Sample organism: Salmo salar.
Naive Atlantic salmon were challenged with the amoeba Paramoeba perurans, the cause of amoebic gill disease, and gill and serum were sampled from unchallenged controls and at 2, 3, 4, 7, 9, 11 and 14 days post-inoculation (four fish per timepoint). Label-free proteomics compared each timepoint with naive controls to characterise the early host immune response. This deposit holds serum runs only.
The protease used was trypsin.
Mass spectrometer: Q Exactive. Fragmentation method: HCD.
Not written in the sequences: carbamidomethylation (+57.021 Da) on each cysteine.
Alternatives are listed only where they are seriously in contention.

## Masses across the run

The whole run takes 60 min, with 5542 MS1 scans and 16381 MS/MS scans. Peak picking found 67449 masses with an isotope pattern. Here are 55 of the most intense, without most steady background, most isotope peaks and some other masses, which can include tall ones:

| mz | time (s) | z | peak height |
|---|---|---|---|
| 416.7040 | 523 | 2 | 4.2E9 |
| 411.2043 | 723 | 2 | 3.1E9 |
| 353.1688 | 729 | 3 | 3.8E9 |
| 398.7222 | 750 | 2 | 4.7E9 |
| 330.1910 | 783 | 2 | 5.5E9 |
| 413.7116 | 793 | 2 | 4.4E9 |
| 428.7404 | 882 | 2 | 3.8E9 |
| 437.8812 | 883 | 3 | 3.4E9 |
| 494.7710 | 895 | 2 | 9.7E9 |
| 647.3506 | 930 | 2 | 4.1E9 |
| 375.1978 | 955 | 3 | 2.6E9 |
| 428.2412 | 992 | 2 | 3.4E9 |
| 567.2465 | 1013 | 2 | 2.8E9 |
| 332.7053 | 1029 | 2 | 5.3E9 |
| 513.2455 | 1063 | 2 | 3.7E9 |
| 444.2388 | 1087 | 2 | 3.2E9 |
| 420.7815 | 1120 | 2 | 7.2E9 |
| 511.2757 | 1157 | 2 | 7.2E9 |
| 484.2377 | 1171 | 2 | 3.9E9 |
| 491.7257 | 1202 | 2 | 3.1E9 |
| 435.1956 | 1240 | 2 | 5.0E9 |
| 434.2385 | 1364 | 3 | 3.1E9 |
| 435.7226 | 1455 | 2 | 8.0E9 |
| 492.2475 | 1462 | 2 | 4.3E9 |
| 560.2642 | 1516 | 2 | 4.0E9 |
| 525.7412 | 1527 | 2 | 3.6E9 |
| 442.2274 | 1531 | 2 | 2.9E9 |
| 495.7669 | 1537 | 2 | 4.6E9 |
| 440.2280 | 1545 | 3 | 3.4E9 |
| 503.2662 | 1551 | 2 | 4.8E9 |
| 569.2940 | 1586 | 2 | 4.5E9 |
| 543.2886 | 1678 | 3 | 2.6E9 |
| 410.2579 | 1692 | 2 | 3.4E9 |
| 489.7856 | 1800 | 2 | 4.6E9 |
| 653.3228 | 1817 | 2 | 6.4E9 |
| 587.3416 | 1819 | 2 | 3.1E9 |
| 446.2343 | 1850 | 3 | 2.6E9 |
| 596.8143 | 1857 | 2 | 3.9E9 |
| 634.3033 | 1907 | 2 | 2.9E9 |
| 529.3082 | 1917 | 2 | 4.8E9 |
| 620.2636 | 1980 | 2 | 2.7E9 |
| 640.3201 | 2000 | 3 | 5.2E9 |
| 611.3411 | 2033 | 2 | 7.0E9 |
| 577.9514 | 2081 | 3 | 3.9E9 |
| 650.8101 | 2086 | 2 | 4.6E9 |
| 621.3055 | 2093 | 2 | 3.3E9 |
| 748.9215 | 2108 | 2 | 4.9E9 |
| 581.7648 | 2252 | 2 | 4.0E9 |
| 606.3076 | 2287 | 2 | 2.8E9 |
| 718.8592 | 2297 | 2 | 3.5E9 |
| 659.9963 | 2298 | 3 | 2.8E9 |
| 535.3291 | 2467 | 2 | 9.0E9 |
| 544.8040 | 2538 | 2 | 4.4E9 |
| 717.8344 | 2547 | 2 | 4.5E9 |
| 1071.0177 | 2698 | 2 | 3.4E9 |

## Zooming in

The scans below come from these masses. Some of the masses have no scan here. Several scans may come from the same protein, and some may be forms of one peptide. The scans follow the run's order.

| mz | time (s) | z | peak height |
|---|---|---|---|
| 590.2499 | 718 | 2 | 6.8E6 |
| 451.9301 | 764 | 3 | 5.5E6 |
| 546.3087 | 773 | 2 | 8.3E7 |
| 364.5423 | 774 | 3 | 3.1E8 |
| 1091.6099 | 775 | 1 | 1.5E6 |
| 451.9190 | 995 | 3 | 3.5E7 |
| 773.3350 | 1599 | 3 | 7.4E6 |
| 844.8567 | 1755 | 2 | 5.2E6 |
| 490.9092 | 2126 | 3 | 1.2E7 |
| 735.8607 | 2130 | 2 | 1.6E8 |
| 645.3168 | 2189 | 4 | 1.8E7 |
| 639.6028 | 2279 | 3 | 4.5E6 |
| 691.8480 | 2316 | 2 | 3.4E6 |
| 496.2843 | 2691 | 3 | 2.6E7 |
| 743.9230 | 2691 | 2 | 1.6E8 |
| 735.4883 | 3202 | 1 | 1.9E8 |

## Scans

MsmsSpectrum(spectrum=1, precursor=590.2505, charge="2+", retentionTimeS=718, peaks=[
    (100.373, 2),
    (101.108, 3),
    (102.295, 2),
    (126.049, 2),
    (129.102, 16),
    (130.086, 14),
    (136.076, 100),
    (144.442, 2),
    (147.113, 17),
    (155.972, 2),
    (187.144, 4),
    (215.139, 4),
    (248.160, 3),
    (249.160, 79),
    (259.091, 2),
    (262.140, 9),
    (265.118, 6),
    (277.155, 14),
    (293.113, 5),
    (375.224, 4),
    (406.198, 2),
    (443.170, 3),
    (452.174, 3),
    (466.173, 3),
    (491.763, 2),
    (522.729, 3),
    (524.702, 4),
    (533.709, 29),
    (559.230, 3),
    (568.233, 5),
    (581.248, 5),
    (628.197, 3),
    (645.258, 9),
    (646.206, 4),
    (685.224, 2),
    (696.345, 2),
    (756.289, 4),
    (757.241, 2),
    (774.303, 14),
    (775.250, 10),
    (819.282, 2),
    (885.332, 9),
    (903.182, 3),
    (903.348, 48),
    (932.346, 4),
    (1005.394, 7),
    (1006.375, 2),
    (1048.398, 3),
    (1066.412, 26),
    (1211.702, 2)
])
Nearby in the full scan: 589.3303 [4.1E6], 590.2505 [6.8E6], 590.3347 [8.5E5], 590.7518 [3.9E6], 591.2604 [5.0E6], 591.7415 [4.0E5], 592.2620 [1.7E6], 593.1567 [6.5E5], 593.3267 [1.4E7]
First choice: LYEECSAGTK, carrying a sodium ion in place of a proton (+21.982 Da) at an undetermined site
Certainty: 90%
Source protein: Uncharacterized protein si:ch1073-126c3.2 (si:ch1073-126c3.2, A0A1S3SDM0)
Ions assigned:
m/z 136.076: Y immonium
m/z 249.160: a2
m/z 903.348: y8
m/z 533.709: y9^2+
m/z 1066.412: y9
m/z 147.113: y1
m/z 129.102: y1-H2O
m/z 130.086: y1-NH3
m/z 774.303: y7
m/z 277.155: b2
m/z 885.332: y8-H2O
m/z 265.118: int. YE-CO
m/z 581.248: prec-H2O^2+
m/z 293.113: int. YE
m/z 524.702: y9-H2O^2+
m/z 756.289: y7-H2O
m/z 932.346: b8
m/z 452.174: y8^2+
m/z 248.160: y2
m/z 443.170: y8-H2O^2+
m/z 101.108: K immonium
m/z 1048.398: y9-H2O
m/z 406.198: b3

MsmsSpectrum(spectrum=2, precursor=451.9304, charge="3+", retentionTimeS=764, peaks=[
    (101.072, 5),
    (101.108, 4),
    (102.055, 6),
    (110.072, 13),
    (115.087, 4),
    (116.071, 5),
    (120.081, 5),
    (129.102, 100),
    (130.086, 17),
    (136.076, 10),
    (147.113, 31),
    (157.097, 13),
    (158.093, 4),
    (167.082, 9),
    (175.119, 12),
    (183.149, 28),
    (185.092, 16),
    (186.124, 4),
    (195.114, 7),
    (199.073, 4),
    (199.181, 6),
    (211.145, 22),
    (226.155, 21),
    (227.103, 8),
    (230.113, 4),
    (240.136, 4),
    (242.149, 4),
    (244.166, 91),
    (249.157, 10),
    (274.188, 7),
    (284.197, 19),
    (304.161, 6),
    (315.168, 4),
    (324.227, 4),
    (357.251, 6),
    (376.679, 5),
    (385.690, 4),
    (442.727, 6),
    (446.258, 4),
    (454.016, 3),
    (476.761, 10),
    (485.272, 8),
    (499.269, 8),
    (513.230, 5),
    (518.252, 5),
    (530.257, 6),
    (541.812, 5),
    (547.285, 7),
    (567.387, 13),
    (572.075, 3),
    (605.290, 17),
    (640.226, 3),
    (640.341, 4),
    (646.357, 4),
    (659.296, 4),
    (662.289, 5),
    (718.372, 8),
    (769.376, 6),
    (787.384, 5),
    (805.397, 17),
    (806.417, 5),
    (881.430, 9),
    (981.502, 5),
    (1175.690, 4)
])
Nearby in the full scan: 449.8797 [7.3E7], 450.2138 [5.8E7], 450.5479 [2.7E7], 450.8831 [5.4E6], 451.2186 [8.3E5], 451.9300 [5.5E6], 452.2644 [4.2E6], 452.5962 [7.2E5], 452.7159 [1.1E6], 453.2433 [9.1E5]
First choice: KDTQGKEPIIPK
Certainty: 99%
Source protein: a variant or close relative of Haptoglobin-like (LOC106598822, A0A1S3R0A6)
Ions assigned:
m/z 129.102: y1-H2O
m/z 244.166: y2
m/z 147.113: y1
m/z 226.155: y2-H2O
m/z 284.197: y5^2+
m/z 130.086: y1-NH3
m/z 567.387: y5
m/z 227.103: b2-NH3
m/z 499.269: b9^2+
m/z 102.055: E immonium
m/z 357.251: y3
m/z 442.727: b8^2+
m/z 530.257: b5
m/z 101.072: Q immonium
m/z 513.230: b5-NH3
m/z 446.258: prec-NH3^3+
m/z 324.227: int. PII
m/z 101.108: a1
m/z 315.168: int. GKE
m/z 640.341: b6-H2O
m/z 385.690: b7-NH3^2+

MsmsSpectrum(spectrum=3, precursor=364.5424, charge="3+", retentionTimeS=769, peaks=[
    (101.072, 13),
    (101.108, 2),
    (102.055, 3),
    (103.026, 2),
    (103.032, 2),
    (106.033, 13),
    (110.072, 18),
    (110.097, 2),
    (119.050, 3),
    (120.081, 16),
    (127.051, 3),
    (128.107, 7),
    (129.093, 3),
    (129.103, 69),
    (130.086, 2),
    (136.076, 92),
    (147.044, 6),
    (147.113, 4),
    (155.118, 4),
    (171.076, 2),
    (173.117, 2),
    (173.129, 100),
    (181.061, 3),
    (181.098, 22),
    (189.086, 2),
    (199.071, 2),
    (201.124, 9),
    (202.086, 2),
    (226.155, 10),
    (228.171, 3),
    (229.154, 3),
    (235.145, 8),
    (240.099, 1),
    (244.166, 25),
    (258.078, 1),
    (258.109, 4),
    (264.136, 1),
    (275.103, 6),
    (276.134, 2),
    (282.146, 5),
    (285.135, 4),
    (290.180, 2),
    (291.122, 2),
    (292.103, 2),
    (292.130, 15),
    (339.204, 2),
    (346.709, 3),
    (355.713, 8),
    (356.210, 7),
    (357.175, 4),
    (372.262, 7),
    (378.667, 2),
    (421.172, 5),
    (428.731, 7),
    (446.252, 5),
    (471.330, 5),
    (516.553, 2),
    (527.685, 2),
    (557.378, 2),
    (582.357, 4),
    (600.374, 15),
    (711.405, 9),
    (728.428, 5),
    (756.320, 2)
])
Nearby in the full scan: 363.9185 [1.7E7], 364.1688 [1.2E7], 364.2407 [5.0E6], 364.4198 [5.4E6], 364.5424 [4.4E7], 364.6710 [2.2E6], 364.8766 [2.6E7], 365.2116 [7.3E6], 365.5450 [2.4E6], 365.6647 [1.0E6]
First choice: TVYQEVKPK
Certainty: 99%
Source protein: Uncharacterized protein si:ch1073-126c3.2 (si:ch1073-126c3.2, A0A1S3SDM0)
Ions assigned:
m/z 173.129: a2
m/z 136.076: Y immonium
m/z 129.103: y1-H2O
m/z 244.166: y2
m/z 292.130: int. YQ
m/z 600.374: y5
m/z 101.072: Q immonium
m/z 226.155: y2-H2O
m/z 711.405: y6-NH3
m/z 201.124: b2
m/z 355.713: y6-H2O^2+
m/z 356.210: y6-NH3^2+
m/z 372.262: y3
m/z 471.330: y4
m/z 446.252: y7^2+
m/z 421.172: int. YQE
m/z 728.428: y6
m/z 258.109: int. QE
m/z 582.357: y5-H2O
m/z 357.175: int. QEV
m/z 147.113: y1
m/z 228.171: int. VK
m/z 102.055: E immonium
m/z 130.086: y1-NH3
m/z 101.108: K immonium
m/z 264.136: int. YQ-CO
m/z 240.099: int. QE-H2O

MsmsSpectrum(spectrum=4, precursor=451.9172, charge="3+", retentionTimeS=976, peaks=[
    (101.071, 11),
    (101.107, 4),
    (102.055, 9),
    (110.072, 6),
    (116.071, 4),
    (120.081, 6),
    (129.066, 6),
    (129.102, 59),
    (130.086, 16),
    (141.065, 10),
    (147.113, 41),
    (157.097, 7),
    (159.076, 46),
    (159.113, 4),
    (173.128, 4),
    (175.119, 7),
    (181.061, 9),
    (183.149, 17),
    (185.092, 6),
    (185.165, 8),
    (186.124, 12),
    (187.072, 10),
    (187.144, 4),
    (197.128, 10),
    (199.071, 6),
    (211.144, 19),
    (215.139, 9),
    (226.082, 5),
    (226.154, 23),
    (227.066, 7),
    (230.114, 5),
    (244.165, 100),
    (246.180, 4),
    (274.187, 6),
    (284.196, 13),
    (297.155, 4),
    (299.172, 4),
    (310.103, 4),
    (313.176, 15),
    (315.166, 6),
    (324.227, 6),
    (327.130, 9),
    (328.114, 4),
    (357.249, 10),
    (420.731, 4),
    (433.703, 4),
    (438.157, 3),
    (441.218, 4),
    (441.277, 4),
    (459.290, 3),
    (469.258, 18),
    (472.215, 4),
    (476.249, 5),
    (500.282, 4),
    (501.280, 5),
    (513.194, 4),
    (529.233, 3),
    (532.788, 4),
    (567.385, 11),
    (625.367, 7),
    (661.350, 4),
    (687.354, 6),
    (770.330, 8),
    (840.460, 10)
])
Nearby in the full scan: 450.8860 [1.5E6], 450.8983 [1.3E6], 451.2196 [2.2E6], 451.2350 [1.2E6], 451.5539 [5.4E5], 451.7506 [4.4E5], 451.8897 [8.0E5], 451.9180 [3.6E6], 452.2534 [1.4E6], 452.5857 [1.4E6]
First choice: QDTQGKEPIIPK
Certainty: 90%
Source protein: Haptoglobin-like (LOC106598822, A0A1S3R0A6)
Ions assigned:
m/z 244.165: y2
m/z 129.102: y1-H2O
m/z 147.113: y1
m/z 226.154: y2-H2O
m/z 130.086: y1-NH3
m/z 284.196: y5^2+
m/z 567.385: y5
m/z 101.071: a1
m/z 357.249: y3
m/z 327.130: b3-H2O
m/z 102.055: E immonium
m/z 770.330: b7-NH3
m/z 227.066: b2-NH3
m/z 324.227: int. PII
m/z 315.166: int. GKE
m/z 226.082: b2-H2O
m/z 441.277: y8^2+
m/z 433.703: b8-H2O^2+
m/z 101.107: K immonium
m/z 328.114: b3-NH3
m/z 513.194: b5-NH3
m/z 297.155: int. GKE-H2O

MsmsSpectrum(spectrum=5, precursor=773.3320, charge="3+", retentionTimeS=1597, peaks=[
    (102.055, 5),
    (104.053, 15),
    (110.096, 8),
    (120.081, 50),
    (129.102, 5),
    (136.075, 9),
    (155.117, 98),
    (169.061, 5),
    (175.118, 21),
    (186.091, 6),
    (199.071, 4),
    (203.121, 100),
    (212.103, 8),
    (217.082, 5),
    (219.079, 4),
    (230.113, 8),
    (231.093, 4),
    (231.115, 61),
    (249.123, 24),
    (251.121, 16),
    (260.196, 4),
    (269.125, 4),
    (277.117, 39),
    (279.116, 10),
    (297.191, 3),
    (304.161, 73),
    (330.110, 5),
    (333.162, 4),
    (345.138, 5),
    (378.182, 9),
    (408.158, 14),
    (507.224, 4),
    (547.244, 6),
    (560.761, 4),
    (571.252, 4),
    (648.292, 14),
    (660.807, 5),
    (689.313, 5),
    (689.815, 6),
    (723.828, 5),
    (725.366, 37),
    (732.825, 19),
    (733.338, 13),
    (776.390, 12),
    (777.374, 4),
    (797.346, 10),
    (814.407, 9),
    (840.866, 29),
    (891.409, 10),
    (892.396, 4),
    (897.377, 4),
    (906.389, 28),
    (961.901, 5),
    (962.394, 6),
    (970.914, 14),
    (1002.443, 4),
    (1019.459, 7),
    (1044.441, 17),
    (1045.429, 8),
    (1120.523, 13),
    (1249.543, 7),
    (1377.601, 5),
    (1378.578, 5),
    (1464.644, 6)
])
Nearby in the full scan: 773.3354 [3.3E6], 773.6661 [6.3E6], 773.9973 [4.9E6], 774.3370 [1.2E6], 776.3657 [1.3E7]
First choice: VMFEMSESGAETQDKTQDER
Certainty: 99%
Source protein: Angiotensinogen (ANGT, B5X4A7)
Ions assigned:
m/z 203.121: a2
m/z 304.161: y2
m/z 231.115: b2
m/z 120.081: F immonium
m/z 277.117: int. FE
m/z 840.866: y15^2+
m/z 906.389: y16^2+
m/z 249.123: int. FE-CO
m/z 175.118: y1
m/z 732.825: y13^2+
m/z 1044.441: y18^2+
m/z 251.121: int. MF-CO
m/z 104.053: M immonium
m/z 970.914: y17^2+
m/z 408.158: int. MFE
m/z 648.292: y5
m/z 1120.523: y9
m/z 776.390: y6
m/z 797.346: y14^2+
m/z 891.409: y7
m/z 279.116: int. MF
m/z 378.182: b3
m/z 212.103: int. TQ-H2O
m/z 230.113: int. TQ
m/z 1019.459: y8
m/z 1249.543: y10
m/z 689.815: y12^2+ iso1
m/z 962.394: y17-NH3^2+
m/z 1464.644: y13
m/z 547.244: y4
m/z 723.828: y13-H2O^2+
m/z 345.138: int. TQD
m/z 217.082: int. SE
m/z 1377.601: y12
m/z 689.313: y12^2+
m/z 660.807: y11^2+
m/z 961.901: y17-H2O^2+
m/z 102.055: E immonium
m/z 219.079: int. MS
m/z 199.071: int. SE-H2O
m/z 507.224: b4
m/z 1002.443: y8-NH3
m/z 560.761: y9^2+
m/z 897.377: y16-H2O^2+

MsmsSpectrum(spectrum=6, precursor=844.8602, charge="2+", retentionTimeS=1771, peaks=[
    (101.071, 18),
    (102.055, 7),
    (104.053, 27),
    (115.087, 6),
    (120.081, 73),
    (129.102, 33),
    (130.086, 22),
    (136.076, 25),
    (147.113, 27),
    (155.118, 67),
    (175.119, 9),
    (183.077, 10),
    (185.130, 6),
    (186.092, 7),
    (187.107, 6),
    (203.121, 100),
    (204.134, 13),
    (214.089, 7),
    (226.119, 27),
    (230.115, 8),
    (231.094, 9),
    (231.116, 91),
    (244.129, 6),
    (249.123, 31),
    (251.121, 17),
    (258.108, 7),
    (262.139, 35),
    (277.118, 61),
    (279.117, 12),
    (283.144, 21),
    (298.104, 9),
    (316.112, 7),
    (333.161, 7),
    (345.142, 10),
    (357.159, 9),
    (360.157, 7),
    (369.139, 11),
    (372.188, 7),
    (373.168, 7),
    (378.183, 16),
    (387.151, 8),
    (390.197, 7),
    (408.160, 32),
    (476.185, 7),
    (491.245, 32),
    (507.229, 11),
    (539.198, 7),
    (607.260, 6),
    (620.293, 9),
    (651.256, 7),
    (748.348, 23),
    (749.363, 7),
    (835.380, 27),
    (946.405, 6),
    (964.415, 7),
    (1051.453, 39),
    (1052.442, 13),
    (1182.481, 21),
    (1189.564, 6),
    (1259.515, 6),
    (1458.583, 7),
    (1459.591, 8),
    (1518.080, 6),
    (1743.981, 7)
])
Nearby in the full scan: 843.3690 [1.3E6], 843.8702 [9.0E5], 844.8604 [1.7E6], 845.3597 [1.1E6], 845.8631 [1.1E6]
Compared with scan 5, the neutral mass is about 629.27 Da lighter. Recurring here: that scan's b2, b3 and b4. Shifted by that mass: that scan's y7 to 262.139 (y2 here), y8 to 390.197 (y3 here), y9 to 491.245 (y4 here), y12 to 748.348 (y7 here), y13 to 835.380 (y8 here).
First choice: VMFEMSESGAETQDK
Certainty: 99%
Source protein: Angiotensinogen (ANGT, B5X4A7)
Ions assigned:
m/z 203.121: a2
m/z 231.116: b2
m/z 120.081: F immonium
m/z 277.118: int. FE
m/z 1051.453: y10
m/z 262.139: y2
m/z 129.102: y1-H2O
m/z 408.160: int. MFE
m/z 491.245: y4
m/z 249.123: int. FE-CO
m/z 835.380: y8
m/z 147.113: y1
m/z 104.053: M immonium
m/z 748.348: y7
m/z 130.086: y1-NH3
m/z 1182.481: y11
m/z 101.071: Q immonium
m/z 251.121: int. MF-CO
m/z 378.183: b3
m/z 279.117: int. MF
m/z 507.229: b4
m/z 345.142: int. TQD
m/z 620.293: y5
m/z 1459.591: y13 iso1
m/z 230.115: int. TQ
m/z 539.198: int. MFEM
m/z 964.415: y9
m/z 258.108: int. GAE
m/z 373.168: y3-NH3
m/z 102.055: E immonium
m/z 1458.583: y13
m/z 372.188: y3-H2O
m/z 390.197: y3
m/z 244.129: y2-H2O
m/z 946.405: y9-H2O

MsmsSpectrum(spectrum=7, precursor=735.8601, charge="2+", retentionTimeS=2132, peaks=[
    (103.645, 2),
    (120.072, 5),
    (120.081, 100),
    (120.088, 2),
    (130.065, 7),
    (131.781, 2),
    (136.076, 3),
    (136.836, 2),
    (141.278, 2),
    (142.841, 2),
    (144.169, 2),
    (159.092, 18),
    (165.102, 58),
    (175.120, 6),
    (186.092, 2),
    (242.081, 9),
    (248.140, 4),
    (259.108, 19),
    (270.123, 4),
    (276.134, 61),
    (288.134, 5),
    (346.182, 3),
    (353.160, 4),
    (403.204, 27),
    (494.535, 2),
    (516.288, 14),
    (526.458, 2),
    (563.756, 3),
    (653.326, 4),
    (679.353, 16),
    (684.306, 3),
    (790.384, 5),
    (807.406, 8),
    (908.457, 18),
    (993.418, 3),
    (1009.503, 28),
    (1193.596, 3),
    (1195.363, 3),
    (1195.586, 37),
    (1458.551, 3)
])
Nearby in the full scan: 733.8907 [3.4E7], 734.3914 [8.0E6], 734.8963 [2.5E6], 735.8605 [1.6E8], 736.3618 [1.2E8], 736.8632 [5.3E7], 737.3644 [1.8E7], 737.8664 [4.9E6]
First choice: FQWTTQYIGGNR
Certainty: 99%
Source protein: Uncharacterized protein si:ch1073-126c3.2 (si:ch1073-126c3.2, A0A1S3SDM0)
Ions assigned:
m/z 120.081: F immonium
m/z 276.134: b2
m/z 1195.586: y10
m/z 1009.503: y9
m/z 403.204: y4
m/z 259.108: b2-NH3
m/z 159.092: W immonium
m/z 908.457: y8
m/z 679.353: y6
m/z 516.288: y5
m/z 807.406: y7
m/z 175.120: y1
m/z 790.384: y7-NH3
m/z 288.134: int. WT
m/z 270.123: int. WT-H2O
m/z 248.140: a2
m/z 653.326: y11-H2O^2+
m/z 346.182: y3
m/z 136.076: Y immonium

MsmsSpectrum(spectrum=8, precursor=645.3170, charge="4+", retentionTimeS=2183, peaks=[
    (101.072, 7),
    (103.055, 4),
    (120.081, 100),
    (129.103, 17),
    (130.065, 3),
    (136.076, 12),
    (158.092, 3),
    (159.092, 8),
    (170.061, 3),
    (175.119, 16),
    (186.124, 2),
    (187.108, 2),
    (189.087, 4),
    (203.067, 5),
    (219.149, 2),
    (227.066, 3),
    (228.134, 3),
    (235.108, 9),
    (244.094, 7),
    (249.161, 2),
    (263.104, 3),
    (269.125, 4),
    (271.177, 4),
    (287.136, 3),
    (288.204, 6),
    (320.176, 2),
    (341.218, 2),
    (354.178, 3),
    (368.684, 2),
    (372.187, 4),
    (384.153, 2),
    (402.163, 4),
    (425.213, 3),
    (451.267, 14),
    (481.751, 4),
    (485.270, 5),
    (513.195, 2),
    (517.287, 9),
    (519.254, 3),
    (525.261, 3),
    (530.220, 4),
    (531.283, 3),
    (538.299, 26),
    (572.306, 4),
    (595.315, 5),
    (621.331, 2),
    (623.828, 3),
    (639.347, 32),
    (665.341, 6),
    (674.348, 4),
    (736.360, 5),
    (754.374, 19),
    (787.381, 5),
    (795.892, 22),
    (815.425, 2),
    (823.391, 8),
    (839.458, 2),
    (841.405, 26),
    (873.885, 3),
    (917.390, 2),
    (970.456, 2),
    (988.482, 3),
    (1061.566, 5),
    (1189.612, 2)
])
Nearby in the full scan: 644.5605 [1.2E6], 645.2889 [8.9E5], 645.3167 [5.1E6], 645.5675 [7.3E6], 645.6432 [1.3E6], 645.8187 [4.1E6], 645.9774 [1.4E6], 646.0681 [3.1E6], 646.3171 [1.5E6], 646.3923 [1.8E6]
First choice: KGADLSKDFVQGTQDFSDTSYIR
Certainty: 99%
Source protein: Angiotensinogen (ANGT, B5X4A7)
Ions assigned:
m/z 120.081: b3-H2O^2+
m/z 639.347: y5
m/z 538.299: y4
m/z 841.405: y7
m/z 795.892: b15^2+
m/z 754.374: y6
m/z 175.119: y1
m/z 451.267: y3
m/z 136.076: Y immonium
m/z 235.108: int. FS
m/z 823.391: y7-H2O
m/z 101.072: Q immonium
m/z 244.094: int. QD
m/z 288.204: y2
m/z 665.341: b13-H2O^2+
m/z 595.315: b11^2+
m/z 203.067: int. SD
m/z 736.360: y19^3+
m/z 485.270: b5
m/z 1061.566: b10
m/z 787.381: b15-NH3^2+
m/z 269.125: int. QGT-H2O
m/z 481.751: b9^2+
m/z 572.306: b6
m/z 402.163: int. GTQD
m/z 372.187: b4
m/z 271.177: y2-NH3
m/z 189.087: int. TS
m/z 674.348: b13^2+
m/z 263.104: int. DF
m/z 531.283: b10^2+
m/z 228.134: int. VQ
m/z 354.178: b4-H2O
m/z 158.092: y1-NH3
m/z 988.482: y8
m/z 287.136: int. QGT
m/z 623.828: b12^2+
m/z 621.331: y5-H2O
m/z 970.456: b18^2+
m/z 815.425: b8
m/z 368.684: y6-H2O^2+
m/z 1189.612: b11
m/z 320.176: y5^2+
m/z 186.124: b2

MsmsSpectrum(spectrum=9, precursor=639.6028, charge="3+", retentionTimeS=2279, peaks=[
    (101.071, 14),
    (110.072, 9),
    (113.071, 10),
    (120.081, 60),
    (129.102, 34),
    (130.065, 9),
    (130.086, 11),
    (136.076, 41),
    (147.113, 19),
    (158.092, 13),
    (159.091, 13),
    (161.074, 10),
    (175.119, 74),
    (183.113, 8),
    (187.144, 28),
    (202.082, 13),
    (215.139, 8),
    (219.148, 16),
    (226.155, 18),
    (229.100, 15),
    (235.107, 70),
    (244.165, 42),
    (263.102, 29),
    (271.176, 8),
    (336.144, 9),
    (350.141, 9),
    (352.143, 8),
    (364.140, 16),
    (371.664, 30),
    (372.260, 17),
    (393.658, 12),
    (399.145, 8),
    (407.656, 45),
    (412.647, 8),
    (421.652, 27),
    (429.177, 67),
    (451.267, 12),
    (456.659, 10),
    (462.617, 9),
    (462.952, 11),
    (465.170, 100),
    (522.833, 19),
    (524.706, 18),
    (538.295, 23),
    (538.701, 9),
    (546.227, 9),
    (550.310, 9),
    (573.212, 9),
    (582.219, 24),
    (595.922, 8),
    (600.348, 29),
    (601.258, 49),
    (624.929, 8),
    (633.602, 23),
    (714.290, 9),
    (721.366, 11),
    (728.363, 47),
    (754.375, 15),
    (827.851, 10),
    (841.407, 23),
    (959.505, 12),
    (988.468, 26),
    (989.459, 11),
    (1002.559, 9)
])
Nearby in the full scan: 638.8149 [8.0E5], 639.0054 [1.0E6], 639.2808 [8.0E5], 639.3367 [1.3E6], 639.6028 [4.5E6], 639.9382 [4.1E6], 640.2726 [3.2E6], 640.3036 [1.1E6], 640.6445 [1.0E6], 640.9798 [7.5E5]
Compared with scan 8, the neutral mass is about 661.45 Da lighter. The peaks in common include scan 8's y1, y3, y4, y6, y7 and y8.
First choice: DFVQGTQDFSDTSYIR, carrying a calcium ion in place of two protons (+37.947 Da) at an undetermined site
Certainty: 90%
Source protein: Angiotensinogen (ANGT, B5X4A7)
Ions assigned:
m/z 175.119: y1
m/z 235.107: a2
m/z 120.081: F immonium
m/z 601.258: y15^3+
m/z 136.076: Y immonium
m/z 263.102: b2
m/z 988.468: y8
m/z 841.407: y7
m/z 538.295: y4
m/z 633.602: prec-H2O^3+
m/z 754.375: y6
m/z 101.071: Q immonium
m/z 158.092: y1-NH3
m/z 451.267: y3
m/z 827.851: y14^2+
m/z 714.290: y12^2+
m/z 271.176: y2-NH3

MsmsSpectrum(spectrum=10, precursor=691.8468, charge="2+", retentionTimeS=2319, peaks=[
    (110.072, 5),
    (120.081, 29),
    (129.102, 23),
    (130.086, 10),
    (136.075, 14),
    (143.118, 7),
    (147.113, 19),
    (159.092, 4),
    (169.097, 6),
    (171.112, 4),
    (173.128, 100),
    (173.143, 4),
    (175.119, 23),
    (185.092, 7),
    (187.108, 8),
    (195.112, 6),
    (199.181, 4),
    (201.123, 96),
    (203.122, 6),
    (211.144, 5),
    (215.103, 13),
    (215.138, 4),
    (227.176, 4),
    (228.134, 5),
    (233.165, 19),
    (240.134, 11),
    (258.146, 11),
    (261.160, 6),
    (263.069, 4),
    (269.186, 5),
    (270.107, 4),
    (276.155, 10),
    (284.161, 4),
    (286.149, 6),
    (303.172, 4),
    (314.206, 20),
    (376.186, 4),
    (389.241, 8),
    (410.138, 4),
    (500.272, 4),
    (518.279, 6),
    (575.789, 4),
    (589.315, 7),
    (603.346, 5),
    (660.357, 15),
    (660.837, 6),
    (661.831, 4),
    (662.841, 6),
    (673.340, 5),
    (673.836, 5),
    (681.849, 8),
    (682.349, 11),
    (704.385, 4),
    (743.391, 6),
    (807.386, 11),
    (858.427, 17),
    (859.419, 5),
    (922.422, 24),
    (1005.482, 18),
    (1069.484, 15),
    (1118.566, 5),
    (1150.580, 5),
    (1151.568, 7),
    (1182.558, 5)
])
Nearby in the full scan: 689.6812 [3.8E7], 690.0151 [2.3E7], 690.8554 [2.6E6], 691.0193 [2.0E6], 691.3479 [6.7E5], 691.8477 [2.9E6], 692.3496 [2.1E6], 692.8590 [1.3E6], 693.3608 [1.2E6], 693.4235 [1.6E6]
First choice: SLLFDM[Oxidation]AAEIEK
Certainty: 99%
Source protein: Angiotensinogen (ANGT, B5X4A7)
Ions assigned:
m/z 173.128: a2
m/z 201.123: b2
m/z 120.081: F immonium
m/z 922.422: y8
m/z 129.102: y1-H2O
m/z 314.206: b3
m/z 147.113: y1
m/z 233.165: int. LF-CO
m/z 1005.482: y9-CH4SO
m/z 1069.484: y9
m/z 660.357: y6
m/z 807.386: y7
m/z 258.146: y2-H2O
m/z 130.086: y1-NH3
m/z 276.155: y2
m/z 389.241: y3
m/z 589.315: y5
m/z 743.391: y7-CH4SO
m/z 261.160: int. LF
m/z 518.279: y4
m/z 1118.566: y10-CH4SO
m/z 1182.558: y10
m/z 263.069: int. DM[Oxidation]
m/z 410.138: int. FDM[Oxidation]
m/z 500.272: y4-H2O
m/z 376.186: int. LFD
m/z 227.176: int. LL
m/z 199.181: int. LL-CO

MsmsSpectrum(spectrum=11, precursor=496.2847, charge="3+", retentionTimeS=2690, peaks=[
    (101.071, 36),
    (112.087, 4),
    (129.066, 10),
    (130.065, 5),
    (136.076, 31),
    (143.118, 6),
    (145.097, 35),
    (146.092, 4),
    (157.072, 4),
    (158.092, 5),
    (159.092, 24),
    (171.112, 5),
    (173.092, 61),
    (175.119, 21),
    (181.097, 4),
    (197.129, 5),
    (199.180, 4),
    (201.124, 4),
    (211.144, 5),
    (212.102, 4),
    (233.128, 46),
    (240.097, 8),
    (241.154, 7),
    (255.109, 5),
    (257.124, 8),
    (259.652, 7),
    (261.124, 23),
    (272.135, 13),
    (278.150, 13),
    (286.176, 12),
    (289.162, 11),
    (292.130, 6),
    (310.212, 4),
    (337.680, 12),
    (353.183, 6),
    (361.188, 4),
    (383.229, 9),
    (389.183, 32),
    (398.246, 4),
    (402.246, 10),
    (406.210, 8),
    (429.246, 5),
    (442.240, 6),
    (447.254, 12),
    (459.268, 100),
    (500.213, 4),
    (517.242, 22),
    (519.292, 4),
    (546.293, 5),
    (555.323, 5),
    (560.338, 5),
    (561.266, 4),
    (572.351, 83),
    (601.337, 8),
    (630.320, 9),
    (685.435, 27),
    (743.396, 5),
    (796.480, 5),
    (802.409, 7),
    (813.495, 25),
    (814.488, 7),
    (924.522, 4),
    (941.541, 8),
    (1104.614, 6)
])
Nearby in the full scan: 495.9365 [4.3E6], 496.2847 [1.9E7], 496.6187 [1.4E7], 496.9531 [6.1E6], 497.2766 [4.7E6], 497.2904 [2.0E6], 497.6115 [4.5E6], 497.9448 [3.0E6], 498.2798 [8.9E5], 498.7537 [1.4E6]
First choice: TAIPYQQLLGLNR
Certainty: 99%
Source protein: Angiotensinogen (ANGT, B5X4A7)
Ions assigned:
m/z 459.268: y4
m/z 572.351: y5
m/z 173.092: b2
m/z 233.128: int. PY-CO
m/z 101.071: Q immonium
m/z 145.097: a2
m/z 389.183: int. PYQ
m/z 136.076: Y immonium
m/z 685.435: y6
m/z 813.495: y7
m/z 261.124: int. PY
m/z 517.242: int. PYQQ
m/z 175.119: y1
m/z 272.135: y2-NH3
m/z 286.176: b3
m/z 289.162: y2
m/z 402.246: y3
m/z 383.229: b4
m/z 630.320: int. PYQQL
m/z 601.337: y10^2+
m/z 257.124: int. QQ
m/z 802.409: b7
m/z 292.130: int. YQ
m/z 143.118: int. LG-CO
m/z 442.240: y4-NH3
m/z 1104.614: y9
m/z 158.092: y1-NH3
m/z 211.144: int. IP
m/z 171.112: int. LG
m/z 546.293: b5
m/z 555.323: y5-NH3
m/z 924.522: y8-NH3
m/z 112.087: R-NH3 immonium

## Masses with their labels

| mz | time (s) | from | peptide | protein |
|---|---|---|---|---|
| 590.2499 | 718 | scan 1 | LYEECSAGTK, carrying a sodium ion in place of a proton (+21.982 Da) at an undetermined site | Uncharacterized protein si:ch1073-126c3.2 (A0A1S3SDM0) |
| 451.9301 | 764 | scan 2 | KDTQGKEPIIPK | a variant or close relative of Haptoglobin-like (A0A1S3R0A6) |
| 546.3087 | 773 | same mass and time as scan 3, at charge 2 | TVYQEVKPK | Uncharacterized protein si:ch1073-126c3.2 (A0A1S3SDM0) |
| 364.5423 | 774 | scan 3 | TVYQEVKPK | Uncharacterized protein si:ch1073-126c3.2 (A0A1S3SDM0) |
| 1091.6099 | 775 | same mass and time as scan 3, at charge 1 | TVYQEVKPK | Uncharacterized protein si:ch1073-126c3.2 (A0A1S3SDM0) |
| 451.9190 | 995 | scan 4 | QDTQGKEPIIPK | Haptoglobin-like (A0A1S3R0A6) |
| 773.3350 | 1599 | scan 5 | VMFEMSESGAETQDKTQDER | ANGT |
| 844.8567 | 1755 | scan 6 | VMFEMSESGAETQDK | ANGT |
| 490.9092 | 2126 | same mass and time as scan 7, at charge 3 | FQWTTQYIGGNR | Uncharacterized protein si:ch1073-126c3.2 (A0A1S3SDM0) |
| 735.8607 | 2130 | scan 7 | FQWTTQYIGGNR | Uncharacterized protein si:ch1073-126c3.2 (A0A1S3SDM0) |
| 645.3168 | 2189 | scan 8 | KGADLSKDFVQGTQDFSDTSYIR | ANGT |
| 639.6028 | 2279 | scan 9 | DFVQGTQDFSDTSYIR plus a calcium ion in place of two protons (+37.947 Da), site not determined | ANGT |
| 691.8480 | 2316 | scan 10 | SLLFDM[Oxidation]AAEIEK | ANGT |
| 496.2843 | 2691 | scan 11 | TAIPYQQLLGLNR | ANGT |
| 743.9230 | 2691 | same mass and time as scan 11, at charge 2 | TAIPYQQLLGLNR | ANGT |
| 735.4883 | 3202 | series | likely a PEG-type polymer or detergent, in a series 44.026 Da apart in neutral mass | - |

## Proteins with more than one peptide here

- Scans 1, 3 and 7: 3 peptides of Uncharacterized protein si:ch1073-126c3.2 (si:ch1073-126c3.2, A0A1S3SDM0). These scans cover residues 88-96 and 138-159 of its 220 residues.
- Scans 2 and 4: 2 peptides of Haptoglobin-like (LOC106598822, A0A1S3R0A6) or of its close relatives.
- Scans 5, 6, 8, 9, 10 and 11: 6 peptides of Angiotensinogen (ANGT, B5X4A7). These scans cover residues 131-143, 187-209, 368-379 and 406-425 of its 459 residues.